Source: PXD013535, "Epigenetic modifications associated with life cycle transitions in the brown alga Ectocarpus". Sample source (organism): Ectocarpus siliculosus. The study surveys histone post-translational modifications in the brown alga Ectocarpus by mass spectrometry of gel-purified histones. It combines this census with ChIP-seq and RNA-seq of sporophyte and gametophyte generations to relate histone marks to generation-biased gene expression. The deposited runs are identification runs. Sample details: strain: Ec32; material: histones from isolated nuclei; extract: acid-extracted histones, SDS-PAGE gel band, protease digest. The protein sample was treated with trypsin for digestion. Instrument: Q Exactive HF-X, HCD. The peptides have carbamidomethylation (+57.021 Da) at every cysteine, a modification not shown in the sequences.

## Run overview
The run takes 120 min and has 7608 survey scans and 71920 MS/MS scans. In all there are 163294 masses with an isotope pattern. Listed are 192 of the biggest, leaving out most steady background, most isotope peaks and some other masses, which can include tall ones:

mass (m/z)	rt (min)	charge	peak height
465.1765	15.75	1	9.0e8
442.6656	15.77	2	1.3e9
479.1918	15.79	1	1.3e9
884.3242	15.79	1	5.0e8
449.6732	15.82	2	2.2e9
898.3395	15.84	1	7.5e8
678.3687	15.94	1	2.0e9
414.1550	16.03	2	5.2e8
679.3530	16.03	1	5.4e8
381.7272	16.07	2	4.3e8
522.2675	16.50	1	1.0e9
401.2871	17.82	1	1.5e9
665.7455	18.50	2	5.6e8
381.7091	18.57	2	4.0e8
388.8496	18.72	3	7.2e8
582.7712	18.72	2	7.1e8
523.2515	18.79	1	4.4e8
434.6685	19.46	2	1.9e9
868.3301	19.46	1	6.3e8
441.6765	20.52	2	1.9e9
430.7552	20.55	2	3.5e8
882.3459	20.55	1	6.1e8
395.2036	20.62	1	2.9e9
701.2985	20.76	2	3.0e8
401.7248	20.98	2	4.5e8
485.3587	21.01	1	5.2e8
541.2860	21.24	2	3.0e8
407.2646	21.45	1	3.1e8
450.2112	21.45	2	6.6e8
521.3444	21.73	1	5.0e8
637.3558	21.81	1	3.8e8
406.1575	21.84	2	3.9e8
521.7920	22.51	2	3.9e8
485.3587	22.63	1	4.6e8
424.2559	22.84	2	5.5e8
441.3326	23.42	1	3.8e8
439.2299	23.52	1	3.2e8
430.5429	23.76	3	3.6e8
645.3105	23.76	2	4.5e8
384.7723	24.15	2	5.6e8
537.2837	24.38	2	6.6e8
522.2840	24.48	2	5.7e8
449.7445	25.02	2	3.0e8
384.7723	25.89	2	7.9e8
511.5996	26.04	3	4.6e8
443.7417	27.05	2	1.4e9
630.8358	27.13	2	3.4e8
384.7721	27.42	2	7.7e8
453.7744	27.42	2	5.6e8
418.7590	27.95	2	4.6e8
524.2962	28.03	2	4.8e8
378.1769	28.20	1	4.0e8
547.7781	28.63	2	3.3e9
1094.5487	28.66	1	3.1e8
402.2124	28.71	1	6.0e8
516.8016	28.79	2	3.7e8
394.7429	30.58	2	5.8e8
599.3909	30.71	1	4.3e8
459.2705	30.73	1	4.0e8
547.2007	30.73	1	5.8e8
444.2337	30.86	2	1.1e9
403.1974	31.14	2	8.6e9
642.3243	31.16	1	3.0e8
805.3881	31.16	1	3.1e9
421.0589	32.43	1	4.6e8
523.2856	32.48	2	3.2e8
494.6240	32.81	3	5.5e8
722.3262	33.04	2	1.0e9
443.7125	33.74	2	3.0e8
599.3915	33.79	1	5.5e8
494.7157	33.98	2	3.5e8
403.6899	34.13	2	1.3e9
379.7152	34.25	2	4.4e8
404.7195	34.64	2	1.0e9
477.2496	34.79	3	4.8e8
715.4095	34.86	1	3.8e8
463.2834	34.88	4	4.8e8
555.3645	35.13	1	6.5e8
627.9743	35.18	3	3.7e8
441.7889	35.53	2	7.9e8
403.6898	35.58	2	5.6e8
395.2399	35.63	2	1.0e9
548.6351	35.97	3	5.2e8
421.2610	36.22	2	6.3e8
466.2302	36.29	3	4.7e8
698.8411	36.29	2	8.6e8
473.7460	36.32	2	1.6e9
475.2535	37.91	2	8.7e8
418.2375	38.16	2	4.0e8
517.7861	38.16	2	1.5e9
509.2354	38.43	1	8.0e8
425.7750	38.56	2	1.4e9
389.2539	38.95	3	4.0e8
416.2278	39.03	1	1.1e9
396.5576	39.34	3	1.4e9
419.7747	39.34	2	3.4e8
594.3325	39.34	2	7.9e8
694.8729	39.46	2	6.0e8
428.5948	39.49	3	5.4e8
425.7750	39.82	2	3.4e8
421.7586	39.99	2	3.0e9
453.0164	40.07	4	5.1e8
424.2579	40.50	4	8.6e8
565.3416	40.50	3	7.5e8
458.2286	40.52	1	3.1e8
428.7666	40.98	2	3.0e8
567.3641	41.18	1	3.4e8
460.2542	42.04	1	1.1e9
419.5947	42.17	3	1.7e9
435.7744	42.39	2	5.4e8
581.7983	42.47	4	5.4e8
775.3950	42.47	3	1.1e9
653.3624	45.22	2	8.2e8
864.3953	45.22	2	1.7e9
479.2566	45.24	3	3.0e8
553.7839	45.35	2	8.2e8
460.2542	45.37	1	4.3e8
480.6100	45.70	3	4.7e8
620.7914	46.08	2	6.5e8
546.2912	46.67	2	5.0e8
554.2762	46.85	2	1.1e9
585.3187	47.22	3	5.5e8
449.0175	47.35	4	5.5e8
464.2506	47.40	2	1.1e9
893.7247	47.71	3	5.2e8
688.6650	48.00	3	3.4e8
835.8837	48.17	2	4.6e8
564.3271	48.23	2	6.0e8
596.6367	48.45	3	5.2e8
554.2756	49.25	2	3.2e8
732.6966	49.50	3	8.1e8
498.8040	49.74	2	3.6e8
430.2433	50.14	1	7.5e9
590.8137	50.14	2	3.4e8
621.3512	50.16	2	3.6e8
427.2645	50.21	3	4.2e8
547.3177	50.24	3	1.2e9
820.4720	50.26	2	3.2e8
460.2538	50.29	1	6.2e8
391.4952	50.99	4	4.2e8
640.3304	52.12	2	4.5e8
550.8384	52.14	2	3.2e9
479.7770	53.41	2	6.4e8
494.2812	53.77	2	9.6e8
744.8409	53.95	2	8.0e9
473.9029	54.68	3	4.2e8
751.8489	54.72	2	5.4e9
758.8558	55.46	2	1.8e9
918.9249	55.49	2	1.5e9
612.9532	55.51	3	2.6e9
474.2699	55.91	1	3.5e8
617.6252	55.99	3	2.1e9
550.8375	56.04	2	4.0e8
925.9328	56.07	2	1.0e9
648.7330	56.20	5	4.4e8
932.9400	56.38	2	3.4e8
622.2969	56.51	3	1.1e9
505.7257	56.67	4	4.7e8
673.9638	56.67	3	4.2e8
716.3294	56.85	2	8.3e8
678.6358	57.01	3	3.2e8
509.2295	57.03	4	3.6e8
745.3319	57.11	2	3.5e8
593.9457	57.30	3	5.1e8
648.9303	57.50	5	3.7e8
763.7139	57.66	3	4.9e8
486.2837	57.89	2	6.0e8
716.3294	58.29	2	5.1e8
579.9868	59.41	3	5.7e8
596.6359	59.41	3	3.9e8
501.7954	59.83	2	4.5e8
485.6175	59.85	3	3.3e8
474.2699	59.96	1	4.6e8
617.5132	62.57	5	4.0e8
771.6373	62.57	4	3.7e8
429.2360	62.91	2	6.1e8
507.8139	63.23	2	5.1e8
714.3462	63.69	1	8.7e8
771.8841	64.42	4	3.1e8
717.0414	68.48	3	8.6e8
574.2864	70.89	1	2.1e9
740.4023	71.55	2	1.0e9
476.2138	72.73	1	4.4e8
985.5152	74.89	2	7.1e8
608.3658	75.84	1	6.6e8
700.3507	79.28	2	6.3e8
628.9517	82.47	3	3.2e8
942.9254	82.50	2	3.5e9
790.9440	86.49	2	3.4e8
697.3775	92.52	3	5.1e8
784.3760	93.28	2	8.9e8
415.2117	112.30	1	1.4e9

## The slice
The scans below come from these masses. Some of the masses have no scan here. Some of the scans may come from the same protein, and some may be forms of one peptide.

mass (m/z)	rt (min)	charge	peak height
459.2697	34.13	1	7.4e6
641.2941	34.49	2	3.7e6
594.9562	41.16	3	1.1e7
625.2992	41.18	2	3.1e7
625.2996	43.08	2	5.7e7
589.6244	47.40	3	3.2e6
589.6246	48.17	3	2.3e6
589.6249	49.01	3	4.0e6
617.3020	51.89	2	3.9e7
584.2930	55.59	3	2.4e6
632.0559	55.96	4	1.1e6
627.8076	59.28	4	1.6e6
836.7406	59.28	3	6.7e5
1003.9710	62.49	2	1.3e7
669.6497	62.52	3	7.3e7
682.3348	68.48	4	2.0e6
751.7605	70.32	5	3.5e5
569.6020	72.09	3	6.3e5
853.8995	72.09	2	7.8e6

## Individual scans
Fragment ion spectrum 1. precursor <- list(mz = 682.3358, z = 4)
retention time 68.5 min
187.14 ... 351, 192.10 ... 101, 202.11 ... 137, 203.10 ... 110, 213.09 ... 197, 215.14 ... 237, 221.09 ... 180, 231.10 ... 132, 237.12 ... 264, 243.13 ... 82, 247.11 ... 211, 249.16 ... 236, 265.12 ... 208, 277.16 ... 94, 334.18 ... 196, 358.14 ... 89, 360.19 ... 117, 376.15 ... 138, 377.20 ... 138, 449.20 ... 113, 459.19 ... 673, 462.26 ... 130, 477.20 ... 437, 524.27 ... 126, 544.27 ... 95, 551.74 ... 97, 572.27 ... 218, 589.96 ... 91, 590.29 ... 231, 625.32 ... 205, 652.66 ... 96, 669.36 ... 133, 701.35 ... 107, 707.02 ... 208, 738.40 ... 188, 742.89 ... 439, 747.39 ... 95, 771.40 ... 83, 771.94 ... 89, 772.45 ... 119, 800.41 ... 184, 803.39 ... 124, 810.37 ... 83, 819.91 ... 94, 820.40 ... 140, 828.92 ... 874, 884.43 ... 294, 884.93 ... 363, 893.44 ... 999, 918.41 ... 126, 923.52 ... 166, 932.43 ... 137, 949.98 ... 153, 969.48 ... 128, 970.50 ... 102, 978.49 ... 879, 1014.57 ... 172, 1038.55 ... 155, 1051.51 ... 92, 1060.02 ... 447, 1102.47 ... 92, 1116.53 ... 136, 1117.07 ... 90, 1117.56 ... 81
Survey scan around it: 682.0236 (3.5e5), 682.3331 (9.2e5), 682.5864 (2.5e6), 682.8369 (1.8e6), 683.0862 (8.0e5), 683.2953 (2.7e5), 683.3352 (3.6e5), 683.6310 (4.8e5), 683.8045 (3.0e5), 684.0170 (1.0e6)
Suggested sequence: ETYTLYGIEGDFGNKDGKLTFTEK (prob. 99%)
Fragment annotation: 377.20 -> y3, 524.27 -> y4, 625.32 -> y5, 738.40 -> y6, 923.52 -> y8, 462.26 -> y8^2+, 1038.55 -> y9, 669.36 -> y12^2+, 742.89 -> y13^2+, 800.41 -> y14^2+, 828.92 -> y15^2+, 893.44 -> y16^2+, 949.98 -> y17^2+, 978.49 -> y18^2+, 652.66 -> y18^3+, 1060.02 -> y19^2+, 707.02 -> y19^3+, 231.10 -> b2, 1051.51 -> b19^2+, 819.91 -> y15-H2O^2+, 820.40 -> y15-NH3^2+, 884.43 -> y16-H2O^2+, 969.48 -> y18-H2O^2+, 213.09 -> b2-H2O, 376.15 -> b3-H2O, 477.20 -> b4-H2O, 590.29 -> b5-H2O, 810.37 -> b7-H2O, 203.10 -> a2, 187.14 -> TL-CO internal, 215.14 -> TL internal, 221.09 -> YG internal, 237.12 -> TY-CO internal, 243.13 -> IE internal, 247.11 -> TY-H2O internal, 249.16 -> LY-CO internal, 265.12 -> TY internal, 277.16 -> LY internal, 334.18 -> LYG internal, 884.93 -> y16-H2O^2+ iso1

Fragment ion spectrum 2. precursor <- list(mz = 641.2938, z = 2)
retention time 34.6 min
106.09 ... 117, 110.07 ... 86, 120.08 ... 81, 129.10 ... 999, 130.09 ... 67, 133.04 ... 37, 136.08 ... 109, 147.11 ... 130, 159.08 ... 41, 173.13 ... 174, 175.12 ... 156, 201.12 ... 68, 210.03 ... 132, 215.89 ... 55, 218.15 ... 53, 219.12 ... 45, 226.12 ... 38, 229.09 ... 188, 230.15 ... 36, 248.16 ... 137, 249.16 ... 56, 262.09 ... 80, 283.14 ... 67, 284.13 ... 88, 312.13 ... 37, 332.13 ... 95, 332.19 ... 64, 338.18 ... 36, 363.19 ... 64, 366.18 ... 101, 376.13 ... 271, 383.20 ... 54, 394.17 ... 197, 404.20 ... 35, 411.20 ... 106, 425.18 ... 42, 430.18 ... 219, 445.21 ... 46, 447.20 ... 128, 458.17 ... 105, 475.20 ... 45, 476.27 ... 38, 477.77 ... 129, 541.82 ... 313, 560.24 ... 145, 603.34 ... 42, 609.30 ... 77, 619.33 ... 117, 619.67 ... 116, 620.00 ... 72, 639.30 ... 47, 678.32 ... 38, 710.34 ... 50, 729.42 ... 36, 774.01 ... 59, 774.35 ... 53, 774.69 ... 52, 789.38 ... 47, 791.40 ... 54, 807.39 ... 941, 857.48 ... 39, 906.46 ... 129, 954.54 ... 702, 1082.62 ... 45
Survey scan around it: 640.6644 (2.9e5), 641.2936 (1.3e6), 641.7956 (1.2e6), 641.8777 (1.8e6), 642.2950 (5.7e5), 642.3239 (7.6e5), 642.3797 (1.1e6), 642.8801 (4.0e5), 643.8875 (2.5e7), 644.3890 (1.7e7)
Suggested sequence: GGNM[Oxidation]VPAM[Dioxidation]IDTK (prob. 90%)
Fragment annotation: 147.11 -> y1, 248.16 -> y2, 363.19 -> y3, 476.27 -> y4, 639.30 -> y5, 710.34 -> y6, 807.39 -> y7, 404.20 -> y7^2+, 906.46 -> y8, 229.09 -> b3, 376.13 -> b4, 475.20 -> b5, 129.10 -> y1-H2O, 130.09 -> y1-NH3, 230.15 -> y2-H2O, 789.38 -> y7-H2O, 312.13 -> b4-CH4SO, 411.20 -> b5-CH4SO, 458.17 -> b5-NH3, 447.20 -> a5, 609.30 -> p-CH4SO^2+, 332.13 -> PAM[Dioxidation] internal, 445.21 -> PAM[Dioxidation]I internal, 560.24 -> PAM[Dioxidation]ID internal

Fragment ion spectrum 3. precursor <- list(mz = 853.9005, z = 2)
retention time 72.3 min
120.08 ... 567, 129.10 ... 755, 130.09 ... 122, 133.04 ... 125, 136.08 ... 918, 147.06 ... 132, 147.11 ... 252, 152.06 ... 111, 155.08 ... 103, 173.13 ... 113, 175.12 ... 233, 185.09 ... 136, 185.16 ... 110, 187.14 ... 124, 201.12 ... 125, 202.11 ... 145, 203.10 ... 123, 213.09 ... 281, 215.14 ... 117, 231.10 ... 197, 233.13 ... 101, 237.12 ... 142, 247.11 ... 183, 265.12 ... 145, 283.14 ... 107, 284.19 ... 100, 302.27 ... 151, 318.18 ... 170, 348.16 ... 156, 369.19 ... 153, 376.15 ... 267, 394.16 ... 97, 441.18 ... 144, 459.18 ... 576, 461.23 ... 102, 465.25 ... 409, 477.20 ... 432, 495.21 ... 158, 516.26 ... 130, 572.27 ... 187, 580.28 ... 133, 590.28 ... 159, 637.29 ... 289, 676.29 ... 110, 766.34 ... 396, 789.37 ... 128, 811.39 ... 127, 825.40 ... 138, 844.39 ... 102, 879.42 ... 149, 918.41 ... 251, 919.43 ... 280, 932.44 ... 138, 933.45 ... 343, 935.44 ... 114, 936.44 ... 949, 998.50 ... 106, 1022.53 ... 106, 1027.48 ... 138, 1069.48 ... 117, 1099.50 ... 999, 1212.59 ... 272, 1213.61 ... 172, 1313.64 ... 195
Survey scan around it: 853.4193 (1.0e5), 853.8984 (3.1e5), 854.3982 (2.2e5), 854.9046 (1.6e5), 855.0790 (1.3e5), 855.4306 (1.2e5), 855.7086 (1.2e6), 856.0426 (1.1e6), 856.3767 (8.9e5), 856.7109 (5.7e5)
Suggested sequence: ETYTLYGIEGDFGNK (prob. 99%)
Fragment annotation: 147.11 -> y1, 318.18 -> y3, 465.25 -> y4, 637.29 -> y6, 766.34 -> y7, 879.42 -> y8, 936.44 -> y9, 1099.50 -> y10, 1212.59 -> y11, 1313.64 -> y12, 789.37 -> y14^2+, 231.10 -> b2, 394.16 -> b3, 495.21 -> b4, 129.10 -> y1-H2O, 130.09 -> y1-NH3, 213.09 -> b2-H2O, 376.15 -> b3-H2O, 477.20 -> b4-H2O, 590.28 -> b5-H2O, 203.10 -> a2, 187.14 -> TL-CO internal, 215.14 -> TL internal, 237.12 -> TY-CO internal, 247.11 -> TY-H2O internal, 265.12 -> TY internal, 120.08 -> F immonium, 136.08 -> Y immonium

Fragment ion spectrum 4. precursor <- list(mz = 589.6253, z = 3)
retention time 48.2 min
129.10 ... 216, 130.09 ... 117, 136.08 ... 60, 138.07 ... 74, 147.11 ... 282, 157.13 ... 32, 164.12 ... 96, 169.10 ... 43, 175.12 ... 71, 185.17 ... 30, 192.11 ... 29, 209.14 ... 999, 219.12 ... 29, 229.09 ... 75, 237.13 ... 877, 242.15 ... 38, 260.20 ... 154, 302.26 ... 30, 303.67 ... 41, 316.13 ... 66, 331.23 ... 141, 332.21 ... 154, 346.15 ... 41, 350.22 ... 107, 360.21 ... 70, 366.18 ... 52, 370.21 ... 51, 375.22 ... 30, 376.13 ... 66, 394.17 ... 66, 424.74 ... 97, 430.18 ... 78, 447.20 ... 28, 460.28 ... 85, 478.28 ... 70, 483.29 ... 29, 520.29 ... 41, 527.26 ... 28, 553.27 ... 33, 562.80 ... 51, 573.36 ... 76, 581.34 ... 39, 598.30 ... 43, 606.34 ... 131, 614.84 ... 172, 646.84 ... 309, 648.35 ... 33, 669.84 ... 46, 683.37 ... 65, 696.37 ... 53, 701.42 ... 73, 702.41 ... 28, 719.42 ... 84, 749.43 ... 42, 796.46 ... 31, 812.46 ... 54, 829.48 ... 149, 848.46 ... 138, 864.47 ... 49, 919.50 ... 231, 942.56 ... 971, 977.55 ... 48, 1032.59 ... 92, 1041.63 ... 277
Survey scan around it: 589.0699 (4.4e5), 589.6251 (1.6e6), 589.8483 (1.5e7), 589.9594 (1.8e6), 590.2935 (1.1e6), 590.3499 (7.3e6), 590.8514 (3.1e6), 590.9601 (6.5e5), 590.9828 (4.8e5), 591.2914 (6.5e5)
Compared with scan 2, the neutral mass is about 485.28 Da heavier. The peaks in common include that scan's b3 and b4. Shifted by that mass, divided by the ion's charge: scan 2's y7^2+ to 646.84 (y11^2+ here).
Suggested sequence: GGNM[Oxidation]VPAM[Oxidation]IDTKLMTR (prob. 90%)
Fragment annotation: 175.12 -> y1, 520.29 -> y4, 749.43 -> y6, 375.22 -> y6^2+, 864.47 -> y7, 977.55 -> y8, 562.80 -> y9^2+, 598.30 -> y10^2+, 646.84 -> y11^2+, 696.37 -> y12^2+, 229.09 -> b3, 376.13 -> b4, 614.84 -> y11-CH4SO^2+
Likely also present: HVLQQLEALK, charge 2, m/z 589.85; its peaks: 147.11 -> y1, 237.13 -> b2, 260.20 -> y2, 331.23 -> y3, 350.22 -> b3, 460.28 -> y4, 478.28 -> b4, 573.36 -> y5, 606.34 -> b5, 701.42 -> y6, 719.42 -> b6, 829.48 -> y7, 848.46 -> b7, 919.50 -> b8, 942.56 -> y8, 1032.59 -> b9, 1041.63 -> y9

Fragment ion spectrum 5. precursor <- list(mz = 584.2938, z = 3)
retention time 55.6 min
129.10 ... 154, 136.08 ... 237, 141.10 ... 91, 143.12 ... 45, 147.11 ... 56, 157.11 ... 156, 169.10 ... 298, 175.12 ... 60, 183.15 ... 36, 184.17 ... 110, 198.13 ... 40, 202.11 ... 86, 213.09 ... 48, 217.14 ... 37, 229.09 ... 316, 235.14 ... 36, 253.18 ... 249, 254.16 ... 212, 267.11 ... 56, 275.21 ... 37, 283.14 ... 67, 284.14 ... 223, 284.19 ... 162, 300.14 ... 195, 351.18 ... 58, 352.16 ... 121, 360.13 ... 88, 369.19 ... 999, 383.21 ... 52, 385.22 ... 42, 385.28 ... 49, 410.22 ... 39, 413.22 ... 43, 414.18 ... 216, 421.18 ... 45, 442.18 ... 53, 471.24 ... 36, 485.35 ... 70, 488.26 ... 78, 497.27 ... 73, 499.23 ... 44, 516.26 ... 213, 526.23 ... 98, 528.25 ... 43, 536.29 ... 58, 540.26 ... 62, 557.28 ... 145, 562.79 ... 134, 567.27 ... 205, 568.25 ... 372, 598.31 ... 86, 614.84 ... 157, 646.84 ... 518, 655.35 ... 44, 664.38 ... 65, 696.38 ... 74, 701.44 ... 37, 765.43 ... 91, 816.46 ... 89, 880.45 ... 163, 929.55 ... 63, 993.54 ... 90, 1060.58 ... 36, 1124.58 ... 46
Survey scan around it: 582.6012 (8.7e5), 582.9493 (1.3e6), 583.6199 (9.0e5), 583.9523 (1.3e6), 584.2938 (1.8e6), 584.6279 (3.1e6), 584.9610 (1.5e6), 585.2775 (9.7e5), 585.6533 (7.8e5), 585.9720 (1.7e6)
Relative to scan 4, this peptide measures about 15.99 Da lighter. The peaks in common include scan 4's b3, y1, y9^2+, y10^2+, y11^2+ and y12^2+. Shifted by that mass: scan 4's b4 to 360.13.
Suggested sequence: GGNMVPAMIDTKLM[Oxidation]TR (prob. 99%)
Fragment annotation: 175.12 -> y1, 536.29 -> y4, 664.38 -> y5, 765.43 -> y6, 383.21 -> y6^2+, 880.45 -> y7, 993.54 -> y8, 497.27 -> y8^2+, 1124.58 -> y9, 562.79 -> y9^2+, 598.31 -> y10^2+, 646.84 -> y11^2+, 696.38 -> y12^2+, 229.09 -> b3, 360.13 -> b4, 157.11 -> y1-H2O, 816.46 -> y7-CH4SO, 929.55 -> y8-CH4SO, 488.26 -> y8-H2O^2+, 1060.58 -> y9-CH4SO, 614.84 -> y11-CH4SO^2+, 442.18 -> b5-NH3, 300.14 -> PAM internal, 413.22 -> PAMI internal, 528.25 -> PAMID internal

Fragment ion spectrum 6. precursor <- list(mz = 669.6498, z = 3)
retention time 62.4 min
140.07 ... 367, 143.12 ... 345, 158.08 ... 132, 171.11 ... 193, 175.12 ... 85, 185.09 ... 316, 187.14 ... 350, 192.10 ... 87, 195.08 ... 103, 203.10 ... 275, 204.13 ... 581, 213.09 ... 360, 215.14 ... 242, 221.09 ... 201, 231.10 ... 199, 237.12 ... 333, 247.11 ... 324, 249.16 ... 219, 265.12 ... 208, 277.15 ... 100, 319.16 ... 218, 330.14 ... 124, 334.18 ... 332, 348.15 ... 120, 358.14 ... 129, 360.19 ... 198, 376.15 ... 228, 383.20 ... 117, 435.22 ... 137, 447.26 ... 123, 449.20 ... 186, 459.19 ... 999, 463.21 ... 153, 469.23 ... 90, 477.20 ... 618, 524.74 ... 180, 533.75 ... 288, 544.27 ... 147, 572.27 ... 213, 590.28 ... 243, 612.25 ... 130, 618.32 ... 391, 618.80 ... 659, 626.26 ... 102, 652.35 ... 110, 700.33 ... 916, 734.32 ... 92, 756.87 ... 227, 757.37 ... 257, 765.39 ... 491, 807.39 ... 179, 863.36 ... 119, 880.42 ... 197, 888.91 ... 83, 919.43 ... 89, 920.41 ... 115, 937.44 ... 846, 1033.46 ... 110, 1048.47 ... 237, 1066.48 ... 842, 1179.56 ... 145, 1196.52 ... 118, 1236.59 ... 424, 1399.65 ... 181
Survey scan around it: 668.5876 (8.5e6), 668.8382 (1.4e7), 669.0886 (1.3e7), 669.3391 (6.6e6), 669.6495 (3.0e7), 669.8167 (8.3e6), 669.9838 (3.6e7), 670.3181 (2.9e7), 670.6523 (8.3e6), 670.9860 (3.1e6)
Against scan 3, this peptide measures about 300.14 Da heavier. Recurring here: that scan's b2. Moved by the same mass: that scan's y1 to 447.26 (y4 here), y3 to 618.32 (y6 here), y4 to 765.39 (y7 here), y6 to 937.44 (y9 here), y7 to 1066.48 (y10 here).
Suggested sequence: ETYTLYGIEGDFGNKDGK (prob. 99%)
Fragment annotation: 204.13 -> y2, 319.16 -> y3, 447.26 -> y4, 618.32 -> y6, 765.39 -> y7, 383.20 -> y7^2+, 880.42 -> y8, 937.44 -> y9, 469.23 -> y9^2+, 1066.48 -> y10, 533.75 -> y10^2+, 1179.56 -> y11, 590.28 -> y11^2+, 1236.59 -> y12, 618.80 -> y12^2+, 1399.65 -> y13, 700.33 -> y13^2+, 756.87 -> y14^2+, 807.39 -> y15^2+, 231.10 -> b2, 544.27 -> y5-NH3, 919.43 -> y9-H2O, 920.41 -> y9-NH3, 1048.47 -> y10-H2O, 524.74 -> y10-H2O^2+, 213.09 -> b2-H2O, 376.15 -> b3-H2O, 477.20 -> b4-H2O, 203.10 -> a2, 143.12 -> GI-CO internal, 171.11 -> GI internal, 187.14 -> TL-CO internal, 215.14 -> TL internal, 221.09 -> YG internal, 237.12 -> TY-CO internal, 247.11 -> TY-H2O internal, 249.16 -> LY-CO internal, 265.12 -> TY internal, 277.15 -> LY internal, 334.18 -> LYG internal, 435.22 -> TLYG internal, 757.37 -> y14^2+ iso1

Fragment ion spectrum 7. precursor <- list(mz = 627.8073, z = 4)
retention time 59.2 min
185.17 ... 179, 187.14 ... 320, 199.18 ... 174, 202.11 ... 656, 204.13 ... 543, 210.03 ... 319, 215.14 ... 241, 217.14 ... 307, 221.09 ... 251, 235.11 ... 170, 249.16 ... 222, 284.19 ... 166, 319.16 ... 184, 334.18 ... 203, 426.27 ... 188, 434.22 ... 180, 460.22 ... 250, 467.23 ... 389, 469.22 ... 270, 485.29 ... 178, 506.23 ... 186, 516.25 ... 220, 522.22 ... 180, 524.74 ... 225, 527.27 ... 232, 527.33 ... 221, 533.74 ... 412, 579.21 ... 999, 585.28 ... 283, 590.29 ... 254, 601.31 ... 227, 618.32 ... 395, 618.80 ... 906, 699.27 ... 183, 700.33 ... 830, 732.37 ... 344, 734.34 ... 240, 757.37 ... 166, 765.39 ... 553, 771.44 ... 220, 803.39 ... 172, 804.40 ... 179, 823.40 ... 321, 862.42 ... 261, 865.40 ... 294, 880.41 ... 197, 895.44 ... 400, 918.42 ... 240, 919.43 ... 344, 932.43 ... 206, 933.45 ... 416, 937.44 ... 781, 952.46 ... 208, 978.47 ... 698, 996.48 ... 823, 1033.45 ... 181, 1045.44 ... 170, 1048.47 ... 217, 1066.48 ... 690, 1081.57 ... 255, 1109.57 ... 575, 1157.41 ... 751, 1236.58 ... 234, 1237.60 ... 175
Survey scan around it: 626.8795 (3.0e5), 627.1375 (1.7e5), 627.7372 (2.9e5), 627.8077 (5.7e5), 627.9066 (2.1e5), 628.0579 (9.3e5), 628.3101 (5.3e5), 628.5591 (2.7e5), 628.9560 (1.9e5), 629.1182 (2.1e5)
Relative to scan 6, the neutral mass is about 501.27 Da heavier. Recurring here: scan 6's y9, y9^2+, y10, y10^2+, y11^2+, y12, y12^2+ and y13^2+. Shifted by that mass: scan 6's b2 to 732.37 (b6 here).
Suggested sequence: LMTRETYTLYGIEGDFGNKDGK (prob. 99%)
Fragment annotation: 204.13 -> y2, 319.16 -> y3, 618.32 -> y6, 765.39 -> y7, 880.41 -> y8, 937.44 -> y9, 469.22 -> y9^2+, 1066.48 -> y10, 533.74 -> y10^2+, 590.29 -> y11^2+, 1236.58 -> y12, 618.80 -> y12^2+, 700.33 -> y13^2+, 732.37 -> b6, 895.44 -> b7, 996.48 -> b8, 1109.57 -> b9, 919.43 -> y9-H2O, 460.22 -> y9-H2O^2+, 1048.47 -> y10-H2O, 524.74 -> y10-H2O^2+, 978.47 -> b8-H2O, 217.14 -> a2, 1081.57 -> a9, 187.14 -> TL-CO internal, 215.14 -> TL internal, 221.09 -> YG internal, 334.18 -> LYG internal

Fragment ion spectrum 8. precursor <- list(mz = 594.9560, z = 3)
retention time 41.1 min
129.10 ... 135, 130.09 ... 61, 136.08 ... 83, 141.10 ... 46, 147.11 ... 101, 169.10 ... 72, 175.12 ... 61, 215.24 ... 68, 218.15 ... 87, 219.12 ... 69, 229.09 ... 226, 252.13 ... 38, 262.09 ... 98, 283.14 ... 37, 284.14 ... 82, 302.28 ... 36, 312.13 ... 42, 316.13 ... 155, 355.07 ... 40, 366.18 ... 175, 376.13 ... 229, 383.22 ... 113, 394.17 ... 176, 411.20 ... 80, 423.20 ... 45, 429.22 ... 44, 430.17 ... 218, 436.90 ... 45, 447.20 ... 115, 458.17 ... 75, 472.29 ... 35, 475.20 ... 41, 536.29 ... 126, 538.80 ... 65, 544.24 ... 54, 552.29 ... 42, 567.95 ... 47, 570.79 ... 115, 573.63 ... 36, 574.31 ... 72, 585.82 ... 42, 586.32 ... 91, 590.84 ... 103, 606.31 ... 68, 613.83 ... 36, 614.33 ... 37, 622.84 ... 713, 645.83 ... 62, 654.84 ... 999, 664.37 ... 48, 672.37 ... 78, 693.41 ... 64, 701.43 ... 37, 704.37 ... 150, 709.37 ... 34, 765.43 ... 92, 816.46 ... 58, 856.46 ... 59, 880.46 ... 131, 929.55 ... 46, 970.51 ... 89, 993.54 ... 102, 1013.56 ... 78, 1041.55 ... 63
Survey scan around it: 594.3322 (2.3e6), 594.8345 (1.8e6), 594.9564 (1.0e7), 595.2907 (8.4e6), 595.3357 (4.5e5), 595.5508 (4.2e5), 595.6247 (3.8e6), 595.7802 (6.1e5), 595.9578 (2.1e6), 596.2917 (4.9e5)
Suggested sequence: GGNM[Oxidation]VPAMIDTKLM[Dioxidation]TR (prob. 35%); else GGNM[Oxidation]VPAM[Dioxidation]IDTKLMTR (prob. 5%)
Fragment annotation for the leading candidate: 175.12 -> y1, 570.79 -> y9^2+, 606.31 -> y10^2+, 654.84 -> y11^2+, 704.37 -> y12^2+, 229.09 -> b3, 376.13 -> b4, 475.20 -> b5, 645.83 -> y11-H2O^2+, 312.13 -> b4-CH4SO, 411.20 -> b5-CH4SO, 458.17 -> b5-NH3, 447.20 -> a5, 573.63 -> p-CH4SO^3+

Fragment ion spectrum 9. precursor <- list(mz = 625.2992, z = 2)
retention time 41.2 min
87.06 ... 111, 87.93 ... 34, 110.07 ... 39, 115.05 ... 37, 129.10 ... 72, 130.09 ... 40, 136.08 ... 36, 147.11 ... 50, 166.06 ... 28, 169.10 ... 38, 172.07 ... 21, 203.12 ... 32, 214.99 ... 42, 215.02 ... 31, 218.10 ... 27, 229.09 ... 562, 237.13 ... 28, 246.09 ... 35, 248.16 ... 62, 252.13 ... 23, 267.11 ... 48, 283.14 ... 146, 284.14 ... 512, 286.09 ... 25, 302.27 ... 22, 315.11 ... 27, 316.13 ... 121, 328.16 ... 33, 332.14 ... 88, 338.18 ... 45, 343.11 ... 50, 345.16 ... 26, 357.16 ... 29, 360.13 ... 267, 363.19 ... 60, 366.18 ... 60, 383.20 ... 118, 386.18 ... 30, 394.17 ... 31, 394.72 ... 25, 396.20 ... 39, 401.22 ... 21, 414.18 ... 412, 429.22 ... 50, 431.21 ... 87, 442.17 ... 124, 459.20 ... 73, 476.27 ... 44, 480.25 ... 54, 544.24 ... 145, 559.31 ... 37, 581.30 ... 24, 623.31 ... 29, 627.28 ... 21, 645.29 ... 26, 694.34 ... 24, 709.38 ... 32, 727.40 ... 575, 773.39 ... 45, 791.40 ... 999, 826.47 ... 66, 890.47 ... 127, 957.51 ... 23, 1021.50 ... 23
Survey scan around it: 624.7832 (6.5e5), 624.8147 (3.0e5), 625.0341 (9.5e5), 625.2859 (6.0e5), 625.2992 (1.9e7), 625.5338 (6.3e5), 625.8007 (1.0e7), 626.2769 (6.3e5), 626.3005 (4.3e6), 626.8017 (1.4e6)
Compared with scan 2, this peptide measures about 31.99 Da lighter. The peaks in common include scan 2's b3, y1, y2, y3 and y4.
Suggested sequence: GGNMVPAM[Oxidation]IDTK (prob. 99%)
Fragment annotation: 147.11 -> y1, 248.16 -> y2, 363.19 -> y3, 476.27 -> y4, 623.31 -> y5, 694.34 -> y6, 791.40 -> y7, 396.20 -> y7^2+, 890.47 -> y8, 1021.50 -> y9, 115.05 -> b2, 229.09 -> b3, 360.13 -> b4, 459.20 -> b5, 129.10 -> y1-H2O, 130.09 -> y1-NH3, 559.31 -> y5-CH4SO, 727.40 -> y7-CH4SO, 773.39 -> y7-H2O, 826.47 -> y8-CH4SO, 957.51 -> y9-CH4SO, 343.11 -> b4-NH3, 442.17 -> b5-NH3, 87.06 -> a2, 332.14 -> a4, 431.21 -> a5, 169.10 -> PA internal, 172.07 -> GN internal, 218.10 -> NM-CO internal, 246.09 -> NM internal, 316.13 -> PAM[Oxidation] internal, 345.16 -> NMV internal, 429.22 -> PAM[Oxidation]I internal, 544.24 -> PAM[Oxidation]ID internal, 645.29 -> PAM[Oxidation]IDT internal

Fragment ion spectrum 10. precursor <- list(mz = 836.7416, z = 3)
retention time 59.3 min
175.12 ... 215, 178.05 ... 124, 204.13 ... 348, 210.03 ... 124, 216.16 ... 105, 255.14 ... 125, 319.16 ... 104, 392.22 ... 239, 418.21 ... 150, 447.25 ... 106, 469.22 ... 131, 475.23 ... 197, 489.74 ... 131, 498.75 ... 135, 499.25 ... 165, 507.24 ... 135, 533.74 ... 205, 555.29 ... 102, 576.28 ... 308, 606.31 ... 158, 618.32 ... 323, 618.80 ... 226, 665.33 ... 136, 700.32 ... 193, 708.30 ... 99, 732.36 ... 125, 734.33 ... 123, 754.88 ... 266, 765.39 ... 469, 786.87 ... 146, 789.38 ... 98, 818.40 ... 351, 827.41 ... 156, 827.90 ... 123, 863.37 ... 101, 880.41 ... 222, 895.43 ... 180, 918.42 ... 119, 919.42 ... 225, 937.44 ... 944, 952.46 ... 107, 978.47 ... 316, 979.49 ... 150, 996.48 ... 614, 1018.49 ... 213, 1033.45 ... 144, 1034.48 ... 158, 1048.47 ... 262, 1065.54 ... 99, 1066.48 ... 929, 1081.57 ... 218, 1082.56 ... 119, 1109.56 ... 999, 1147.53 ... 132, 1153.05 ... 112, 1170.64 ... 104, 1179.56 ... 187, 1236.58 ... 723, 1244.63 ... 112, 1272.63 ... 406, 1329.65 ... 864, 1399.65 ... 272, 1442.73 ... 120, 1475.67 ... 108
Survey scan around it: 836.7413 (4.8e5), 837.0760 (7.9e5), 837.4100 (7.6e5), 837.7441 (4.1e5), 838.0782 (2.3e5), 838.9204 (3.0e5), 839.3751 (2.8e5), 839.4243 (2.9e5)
Same neutral mass as scan 7, in a different charge state and at about the same time. Recurring here: that scan's y8, y9, y9^2+, y10, y10^2+, y12, y12^2+ and y13^2+.
Suggested sequence: LMTRETYTLYGIEGDFGNKDGK (prob. 99%)
Fragment annotation: 204.13 -> y2, 319.16 -> y3, 447.25 -> y4, 618.32 -> y6, 765.39 -> y7, 880.41 -> y8, 937.44 -> y9, 469.22 -> y9^2+, 1066.48 -> y10, 533.74 -> y10^2+, 1179.56 -> y11, 1236.58 -> y12, 618.80 -> y12^2+, 1399.65 -> y13, 700.32 -> y13^2+, 732.36 -> b6, 895.43 -> b7, 996.48 -> b8, 498.75 -> b8^2+, 1109.56 -> b9, 555.29 -> b9^2+, 1272.63 -> b10, 1329.65 -> b11, 665.33 -> b11^2+, 1442.73 -> b12, 1153.05 -> b20^2+, 919.42 -> y9-H2O, 1048.47 -> y10-H2O, 978.47 -> b8-H2O, 489.74 -> b8-H2O^2+, 1081.57 -> a9, 1244.63 -> a10, 499.25 -> b8^2+ iso1

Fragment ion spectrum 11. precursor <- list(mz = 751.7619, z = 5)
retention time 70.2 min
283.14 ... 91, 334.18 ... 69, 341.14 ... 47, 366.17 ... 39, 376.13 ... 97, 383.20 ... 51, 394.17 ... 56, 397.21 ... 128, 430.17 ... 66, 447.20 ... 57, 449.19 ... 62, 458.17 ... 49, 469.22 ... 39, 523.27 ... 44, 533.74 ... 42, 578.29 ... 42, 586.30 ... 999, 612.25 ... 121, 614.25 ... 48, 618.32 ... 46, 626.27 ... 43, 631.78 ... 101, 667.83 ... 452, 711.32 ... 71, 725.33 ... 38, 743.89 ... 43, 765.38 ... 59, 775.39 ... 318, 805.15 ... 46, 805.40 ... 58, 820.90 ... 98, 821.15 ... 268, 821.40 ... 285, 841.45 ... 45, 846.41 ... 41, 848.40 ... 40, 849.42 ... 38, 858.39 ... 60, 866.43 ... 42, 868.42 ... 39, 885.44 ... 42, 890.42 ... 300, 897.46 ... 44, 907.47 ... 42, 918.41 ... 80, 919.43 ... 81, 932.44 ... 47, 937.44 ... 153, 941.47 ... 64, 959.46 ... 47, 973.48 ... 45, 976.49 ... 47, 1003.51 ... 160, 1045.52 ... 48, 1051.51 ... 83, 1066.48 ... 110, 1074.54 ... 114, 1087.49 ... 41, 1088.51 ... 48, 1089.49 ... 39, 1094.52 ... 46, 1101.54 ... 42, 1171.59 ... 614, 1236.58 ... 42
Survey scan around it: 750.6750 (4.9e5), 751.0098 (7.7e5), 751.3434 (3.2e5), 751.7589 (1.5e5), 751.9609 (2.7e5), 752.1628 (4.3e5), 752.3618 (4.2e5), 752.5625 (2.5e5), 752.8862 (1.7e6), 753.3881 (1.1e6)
Suggested sequence: GGNM[Oxidation]VPAM[Oxidation]IDTKLMTRETYTLYGIEGDFGNKDGK (prob. 30%); else GGNM[Oxidation]VPAMIDTKLM[Oxidation]TRETYTLYGIEGDFGNKDGK (prob. 30%)
Fragment annotation for the leading candidate: 618.32 -> y6, 765.38 -> y7, 383.20 -> y7^2+, 937.44 -> y9, 469.22 -> y9^2+, 1066.48 -> y10, 533.74 -> y10^2+, 1236.58 -> y12, 376.13 -> b4, 919.43 -> y9-H2O, 458.17 -> b5-NH3, 626.27 -> b7-NH3

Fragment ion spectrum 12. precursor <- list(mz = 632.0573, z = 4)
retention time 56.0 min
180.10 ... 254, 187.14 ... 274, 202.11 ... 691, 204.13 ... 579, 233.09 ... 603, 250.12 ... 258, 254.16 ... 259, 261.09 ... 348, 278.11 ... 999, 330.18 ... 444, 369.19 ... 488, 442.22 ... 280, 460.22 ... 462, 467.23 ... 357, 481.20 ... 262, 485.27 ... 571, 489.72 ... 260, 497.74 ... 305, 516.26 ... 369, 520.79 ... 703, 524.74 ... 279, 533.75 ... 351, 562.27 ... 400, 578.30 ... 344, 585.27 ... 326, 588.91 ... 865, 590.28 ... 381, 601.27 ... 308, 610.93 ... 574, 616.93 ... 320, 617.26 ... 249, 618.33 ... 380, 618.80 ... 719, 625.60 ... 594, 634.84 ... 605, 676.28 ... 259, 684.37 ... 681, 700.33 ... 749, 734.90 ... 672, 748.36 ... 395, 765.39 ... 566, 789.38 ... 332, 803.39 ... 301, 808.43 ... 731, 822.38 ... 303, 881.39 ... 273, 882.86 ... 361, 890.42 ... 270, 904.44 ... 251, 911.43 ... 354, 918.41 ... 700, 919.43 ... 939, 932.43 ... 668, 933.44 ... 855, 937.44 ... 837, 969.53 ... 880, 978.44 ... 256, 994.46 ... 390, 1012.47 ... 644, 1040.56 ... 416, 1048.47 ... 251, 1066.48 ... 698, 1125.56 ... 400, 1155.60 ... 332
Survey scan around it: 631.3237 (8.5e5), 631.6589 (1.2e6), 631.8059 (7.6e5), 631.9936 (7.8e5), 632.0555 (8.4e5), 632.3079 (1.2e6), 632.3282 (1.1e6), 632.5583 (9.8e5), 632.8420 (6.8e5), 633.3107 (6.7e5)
Suggested sequence: LM[Oxidation]TRETYTLYGIEGDFGNKDGK isolated at M+1 (prob. 99%)
Fragment annotation: 204.13 -> y2, 618.33 -> y6, 765.39 -> y7, 937.44 -> y9, 1066.48 -> y10, 533.75 -> y10^2+, 590.28 -> y11^2+, 618.80 -> y12^2+, 700.33 -> y13^2+, 748.36 -> b6, 911.43 -> b7, 1012.47 -> b8, 1125.56 -> b9, 919.43 -> y9-H2O, 460.22 -> y9-H2O^2+, 1048.47 -> y10-H2O, 524.74 -> y10-H2O^2+, 684.37 -> b6-CH4SO, 994.46 -> b8-H2O, 497.74 -> b8-H2O^2+

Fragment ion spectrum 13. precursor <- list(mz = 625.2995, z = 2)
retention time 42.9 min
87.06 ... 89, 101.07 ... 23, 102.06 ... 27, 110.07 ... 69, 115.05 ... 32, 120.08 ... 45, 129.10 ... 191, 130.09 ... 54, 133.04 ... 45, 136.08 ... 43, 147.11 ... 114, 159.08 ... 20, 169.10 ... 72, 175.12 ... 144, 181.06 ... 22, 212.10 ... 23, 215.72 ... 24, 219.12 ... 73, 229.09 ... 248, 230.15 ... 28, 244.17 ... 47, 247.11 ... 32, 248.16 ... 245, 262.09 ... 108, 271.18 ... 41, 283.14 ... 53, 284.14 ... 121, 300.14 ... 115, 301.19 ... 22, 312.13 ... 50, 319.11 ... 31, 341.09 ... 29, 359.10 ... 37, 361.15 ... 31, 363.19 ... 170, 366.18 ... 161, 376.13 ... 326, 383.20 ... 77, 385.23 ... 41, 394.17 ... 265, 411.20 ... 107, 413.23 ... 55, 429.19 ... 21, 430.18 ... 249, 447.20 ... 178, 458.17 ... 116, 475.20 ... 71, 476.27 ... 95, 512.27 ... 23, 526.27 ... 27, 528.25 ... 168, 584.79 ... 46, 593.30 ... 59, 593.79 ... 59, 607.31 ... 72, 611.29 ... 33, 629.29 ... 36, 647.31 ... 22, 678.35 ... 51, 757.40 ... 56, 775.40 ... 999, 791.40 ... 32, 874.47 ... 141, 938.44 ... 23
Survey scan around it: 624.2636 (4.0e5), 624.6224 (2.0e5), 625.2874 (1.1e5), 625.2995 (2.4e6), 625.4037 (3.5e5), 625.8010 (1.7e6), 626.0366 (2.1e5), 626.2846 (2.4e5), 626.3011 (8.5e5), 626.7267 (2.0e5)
The same precursor as scan 9, but 2 min later. A modification may sit on another residue here, which would move the fragments between the two sites. Recurring here: that scan's b2, b3, y1, y2, y3 and y4.
Suggested sequence: GGNM[Oxidation]VPAMIDTK (prob. 99%)
Fragment annotation: 147.11 -> y1, 248.16 -> y2, 363.19 -> y3, 476.27 -> y4, 607.31 -> y5, 678.35 -> y6, 775.40 -> y7, 874.47 -> y8, 115.05 -> b2, 229.09 -> b3, 376.13 -> b4, 475.20 -> b5, 129.10 -> y1-H2O, 130.09 -> y1-NH3, 230.15 -> y2-H2O, 757.40 -> y7-H2O, 312.13 -> b4-CH4SO, 359.10 -> b4-NH3, 411.20 -> b5-CH4SO, 458.17 -> b5-NH3, 938.44 -> b10-CH4SO, 87.06 -> a2, 447.20 -> a5, 593.30 -> p-CH4SO^2+, 169.10 -> PA internal, 219.12 -> M[Oxidation]V-CO internal, 247.11 -> M[Oxidation]V internal, 262.09 -> NM[Oxidation] internal, 300.14 -> PAM internal, 319.11 -> GNM[Oxidation] internal, 361.15 -> NM[Oxidation]V internal, 528.25 -> PAMID internal, 629.29 -> PAMIDT internal

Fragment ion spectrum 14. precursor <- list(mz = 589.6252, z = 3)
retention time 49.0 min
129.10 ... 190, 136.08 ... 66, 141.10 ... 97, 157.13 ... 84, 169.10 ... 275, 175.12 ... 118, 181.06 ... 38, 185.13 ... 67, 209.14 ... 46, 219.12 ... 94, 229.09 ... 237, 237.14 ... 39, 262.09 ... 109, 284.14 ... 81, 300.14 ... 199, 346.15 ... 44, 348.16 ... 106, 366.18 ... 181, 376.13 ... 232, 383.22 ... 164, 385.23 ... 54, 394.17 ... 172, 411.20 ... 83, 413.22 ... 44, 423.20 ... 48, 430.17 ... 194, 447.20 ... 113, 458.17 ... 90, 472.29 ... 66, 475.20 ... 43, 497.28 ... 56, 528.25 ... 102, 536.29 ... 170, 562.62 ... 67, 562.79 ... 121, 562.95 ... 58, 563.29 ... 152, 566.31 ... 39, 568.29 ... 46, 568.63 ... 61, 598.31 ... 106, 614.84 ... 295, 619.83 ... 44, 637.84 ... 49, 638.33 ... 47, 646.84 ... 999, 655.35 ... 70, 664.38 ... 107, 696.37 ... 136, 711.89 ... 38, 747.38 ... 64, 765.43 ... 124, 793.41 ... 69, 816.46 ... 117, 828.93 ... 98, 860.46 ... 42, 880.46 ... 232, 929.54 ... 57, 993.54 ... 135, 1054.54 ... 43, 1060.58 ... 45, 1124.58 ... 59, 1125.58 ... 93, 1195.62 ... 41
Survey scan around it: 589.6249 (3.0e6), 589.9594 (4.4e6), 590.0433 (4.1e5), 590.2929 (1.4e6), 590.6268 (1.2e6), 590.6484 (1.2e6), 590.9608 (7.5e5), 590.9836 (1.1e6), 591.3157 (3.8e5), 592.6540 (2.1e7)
The same precursor as scan 4. A modification may sit on another residue here, which would move the fragments between the two sites. The peaks in common include scan 4's b3, b4, y1, y9^2+, y10^2+, y11^2+ and y12^2+.
Suggested sequence: GGNM[Oxidation]VPAMIDTKLM[Oxidation]TR (prob. 99%)
Fragment annotation: 175.12 -> y1, 423.20 -> y3, 536.29 -> y4, 664.38 -> y5, 765.43 -> y6, 383.22 -> y6^2+, 880.46 -> y7, 993.54 -> y8, 497.28 -> y8^2+, 1124.58 -> y9, 562.79 -> y9^2+, 1195.62 -> y10, 598.31 -> y10^2+, 646.84 -> y11^2+, 696.37 -> y12^2+, 229.09 -> b3, 376.13 -> b4, 475.20 -> b5, 472.29 -> y4-CH4SO, 816.46 -> y7-CH4SO, 929.54 -> y8-CH4SO, 1060.58 -> y9-CH4SO, 566.31 -> y10-CH4SO^2+, 614.84 -> y11-CH4SO^2+, 637.84 -> y11-H2O^2+, 638.33 -> y11-NH3^2+, 411.20 -> b5-CH4SO, 458.17 -> b5-NH3, 447.20 -> a5, 568.29 -> p-CH4SO^3+, 141.10 -> PA-CO internal, 169.10 -> PA internal, 262.09 -> NM[Oxidation] internal, 300.14 -> PAM internal, 413.22 -> PAMI internal, 528.25 -> PAMID internal, 563.29 -> y9^2+ iso1, 568.63 -> p-CH4SO^3+ iso1

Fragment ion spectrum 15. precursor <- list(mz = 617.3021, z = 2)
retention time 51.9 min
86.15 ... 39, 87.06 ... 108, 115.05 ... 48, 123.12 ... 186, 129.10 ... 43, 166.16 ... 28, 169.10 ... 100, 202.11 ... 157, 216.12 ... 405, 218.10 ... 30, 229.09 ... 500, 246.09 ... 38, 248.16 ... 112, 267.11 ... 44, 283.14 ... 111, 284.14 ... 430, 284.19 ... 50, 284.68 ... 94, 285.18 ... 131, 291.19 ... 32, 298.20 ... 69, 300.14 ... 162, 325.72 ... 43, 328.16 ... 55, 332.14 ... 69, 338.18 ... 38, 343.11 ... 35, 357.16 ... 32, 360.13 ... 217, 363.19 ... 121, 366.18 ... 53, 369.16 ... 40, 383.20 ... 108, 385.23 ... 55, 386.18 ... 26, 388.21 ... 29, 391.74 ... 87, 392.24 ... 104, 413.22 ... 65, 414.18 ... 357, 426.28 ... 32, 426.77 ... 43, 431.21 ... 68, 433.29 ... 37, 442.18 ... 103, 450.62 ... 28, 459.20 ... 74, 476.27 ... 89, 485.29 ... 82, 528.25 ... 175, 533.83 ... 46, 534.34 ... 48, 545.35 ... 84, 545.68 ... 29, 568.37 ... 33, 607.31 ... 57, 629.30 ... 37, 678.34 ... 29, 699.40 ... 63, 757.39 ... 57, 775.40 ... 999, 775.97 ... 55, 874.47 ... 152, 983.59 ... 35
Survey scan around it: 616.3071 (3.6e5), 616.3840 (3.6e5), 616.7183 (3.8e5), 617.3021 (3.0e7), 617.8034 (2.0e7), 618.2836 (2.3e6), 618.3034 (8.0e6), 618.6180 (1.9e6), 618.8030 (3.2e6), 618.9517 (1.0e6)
Compared with scan 9, the neutral mass is about 15.99 Da lighter. Recurring here: that scan's b2, b3, b4, b5, y2, y3 and y4. Moved by the same mass, divided by the ion's charge: that scan's y5 to 607.31, y6 to 678.34, y7 to 775.40, y7^2+ to 388.21, y8 to 874.47.
Suggested sequence: GGNMVPAMIDTK (prob. 99%)
Fragment annotation: 248.16 -> y2, 363.19 -> y3, 476.27 -> y4, 607.31 -> y5, 678.34 -> y6, 775.40 -> y7, 388.21 -> y7^2+, 874.47 -> y8, 115.05 -> b2, 229.09 -> b3, 360.13 -> b4, 459.20 -> b5, 129.10 -> y1-H2O, 757.39 -> y7-H2O, 343.11 -> b4-NH3, 442.18 -> b5-NH3, 87.06 -> a2, 332.14 -> a4, 431.21 -> a5, 300.14 -> PAM internal, 413.22 -> PAMI internal, 528.25 -> PAMID internal, 629.30 -> PAMIDT internal

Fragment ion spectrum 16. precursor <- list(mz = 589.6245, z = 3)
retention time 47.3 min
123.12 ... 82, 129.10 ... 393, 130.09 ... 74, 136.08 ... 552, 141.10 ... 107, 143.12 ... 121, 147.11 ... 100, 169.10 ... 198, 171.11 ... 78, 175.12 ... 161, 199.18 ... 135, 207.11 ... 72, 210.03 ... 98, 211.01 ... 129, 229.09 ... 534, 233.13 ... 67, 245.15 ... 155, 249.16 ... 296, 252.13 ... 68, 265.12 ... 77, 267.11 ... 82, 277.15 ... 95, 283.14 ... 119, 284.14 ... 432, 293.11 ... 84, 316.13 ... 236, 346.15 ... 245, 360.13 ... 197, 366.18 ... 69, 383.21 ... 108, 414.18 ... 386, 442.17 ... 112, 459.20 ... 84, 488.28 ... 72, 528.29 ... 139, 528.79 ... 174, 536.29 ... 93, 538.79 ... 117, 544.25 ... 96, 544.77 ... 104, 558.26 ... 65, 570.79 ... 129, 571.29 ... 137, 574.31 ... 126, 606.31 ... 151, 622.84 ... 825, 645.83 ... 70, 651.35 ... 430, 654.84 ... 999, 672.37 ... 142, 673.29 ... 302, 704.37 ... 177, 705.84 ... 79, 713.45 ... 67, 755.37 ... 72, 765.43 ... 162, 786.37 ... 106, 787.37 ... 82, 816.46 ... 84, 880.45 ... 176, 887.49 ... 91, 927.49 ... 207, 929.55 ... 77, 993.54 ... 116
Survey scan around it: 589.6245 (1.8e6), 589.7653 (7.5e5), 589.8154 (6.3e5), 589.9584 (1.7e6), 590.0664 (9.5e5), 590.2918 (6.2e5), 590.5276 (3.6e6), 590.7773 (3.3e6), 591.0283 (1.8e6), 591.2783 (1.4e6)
The same precursor as scan 14, but 2 min earlier. A modification may sit on another residue here, which would move the fragments between the two sites. The peaks in common include scan 14's b3, y1, y4, y6, y7 and y8.
Suggested sequence: GGNMVPAM[Oxidation]IDTKLM[Oxidation]TR (prob. 99%)
Fragment annotation: 175.12 -> y1, 536.29 -> y4, 765.43 -> y6, 880.45 -> y7, 993.54 -> y8, 570.79 -> y9^2+, 606.31 -> y10^2+, 654.84 -> y11^2+, 704.37 -> y12^2+, 229.09 -> b3, 360.13 -> b4, 459.20 -> b5, 816.46 -> y7-CH4SO, 929.55 -> y8-CH4SO, 538.79 -> y9-CH4SO^2+, 574.31 -> y10-CH4SO^2+, 622.84 -> y11-CH4SO^2+, 645.83 -> y11-H2O^2+, 672.37 -> y12-CH4SO^2+, 442.17 -> b5-NH3, 316.13 -> PAM[Oxidation] internal, 571.29 -> y9^2+ iso1

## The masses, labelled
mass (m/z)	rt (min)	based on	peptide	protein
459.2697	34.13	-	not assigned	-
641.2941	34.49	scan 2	GGNM[Oxidation]VPAM[Dioxidation]IDTK	PsbO
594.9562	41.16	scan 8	GGNM[Oxidation]VPAMIDTKLM[Dioxidation]TR (only a guess)	PsbO, if the peptide is right
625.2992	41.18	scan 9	GGNMVPAM[Oxidation]IDTK	PsbO
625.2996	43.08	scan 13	GGNM[Oxidation]VPAMIDTK	PsbO
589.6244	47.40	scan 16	GGNMVPAM[Oxidation]IDTKLM[Oxidation]TR	PsbO
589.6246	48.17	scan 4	GGNM[Oxidation]VPAM[Oxidation]IDTKLMTR	PsbO
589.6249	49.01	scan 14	GGNM[Oxidation]VPAMIDTKLM[Oxidation]TR	PsbO
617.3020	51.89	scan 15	GGNMVPAMIDTK	PsbO
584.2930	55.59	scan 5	GGNMVPAMIDTKLM[Oxidation]TR	PsbO
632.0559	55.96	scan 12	LM[Oxidation]TRETYTLYGIEGDFGNKDGK isolated at M+1	PsbO
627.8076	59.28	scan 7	LMTRETYTLYGIEGDFGNKDGK	PsbO
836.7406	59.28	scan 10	LMTRETYTLYGIEGDFGNKDGK	PsbO
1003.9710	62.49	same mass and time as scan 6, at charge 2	ETYTLYGIEGDFGNKDGK	PsbO
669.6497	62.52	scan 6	ETYTLYGIEGDFGNKDGK	PsbO
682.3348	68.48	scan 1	ETYTLYGIEGDFGNKDGKLTFTEK	PsbO
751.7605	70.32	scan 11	GGNM[Oxidation]VPAM[Oxidation]IDTKLMTRETYTLYGIEGDFGNKDGK (only a guess)	PsbO, if the peptide is right
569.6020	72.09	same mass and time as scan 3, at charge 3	ETYTLYGIEGDFGNK	PsbO
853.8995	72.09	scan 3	ETYTLYGIEGDFGNK	PsbO

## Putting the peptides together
- Scans 1, 2, 3, 4, 5, 6, 7, 9, 10, 12, 13, 14, 15 and 16: 6 peptides of Manganese stabilising protein (PsbO, D8LG03). These scans cover residues 136-175 of its 325 residues. Scans 8 and 11 may belong here too.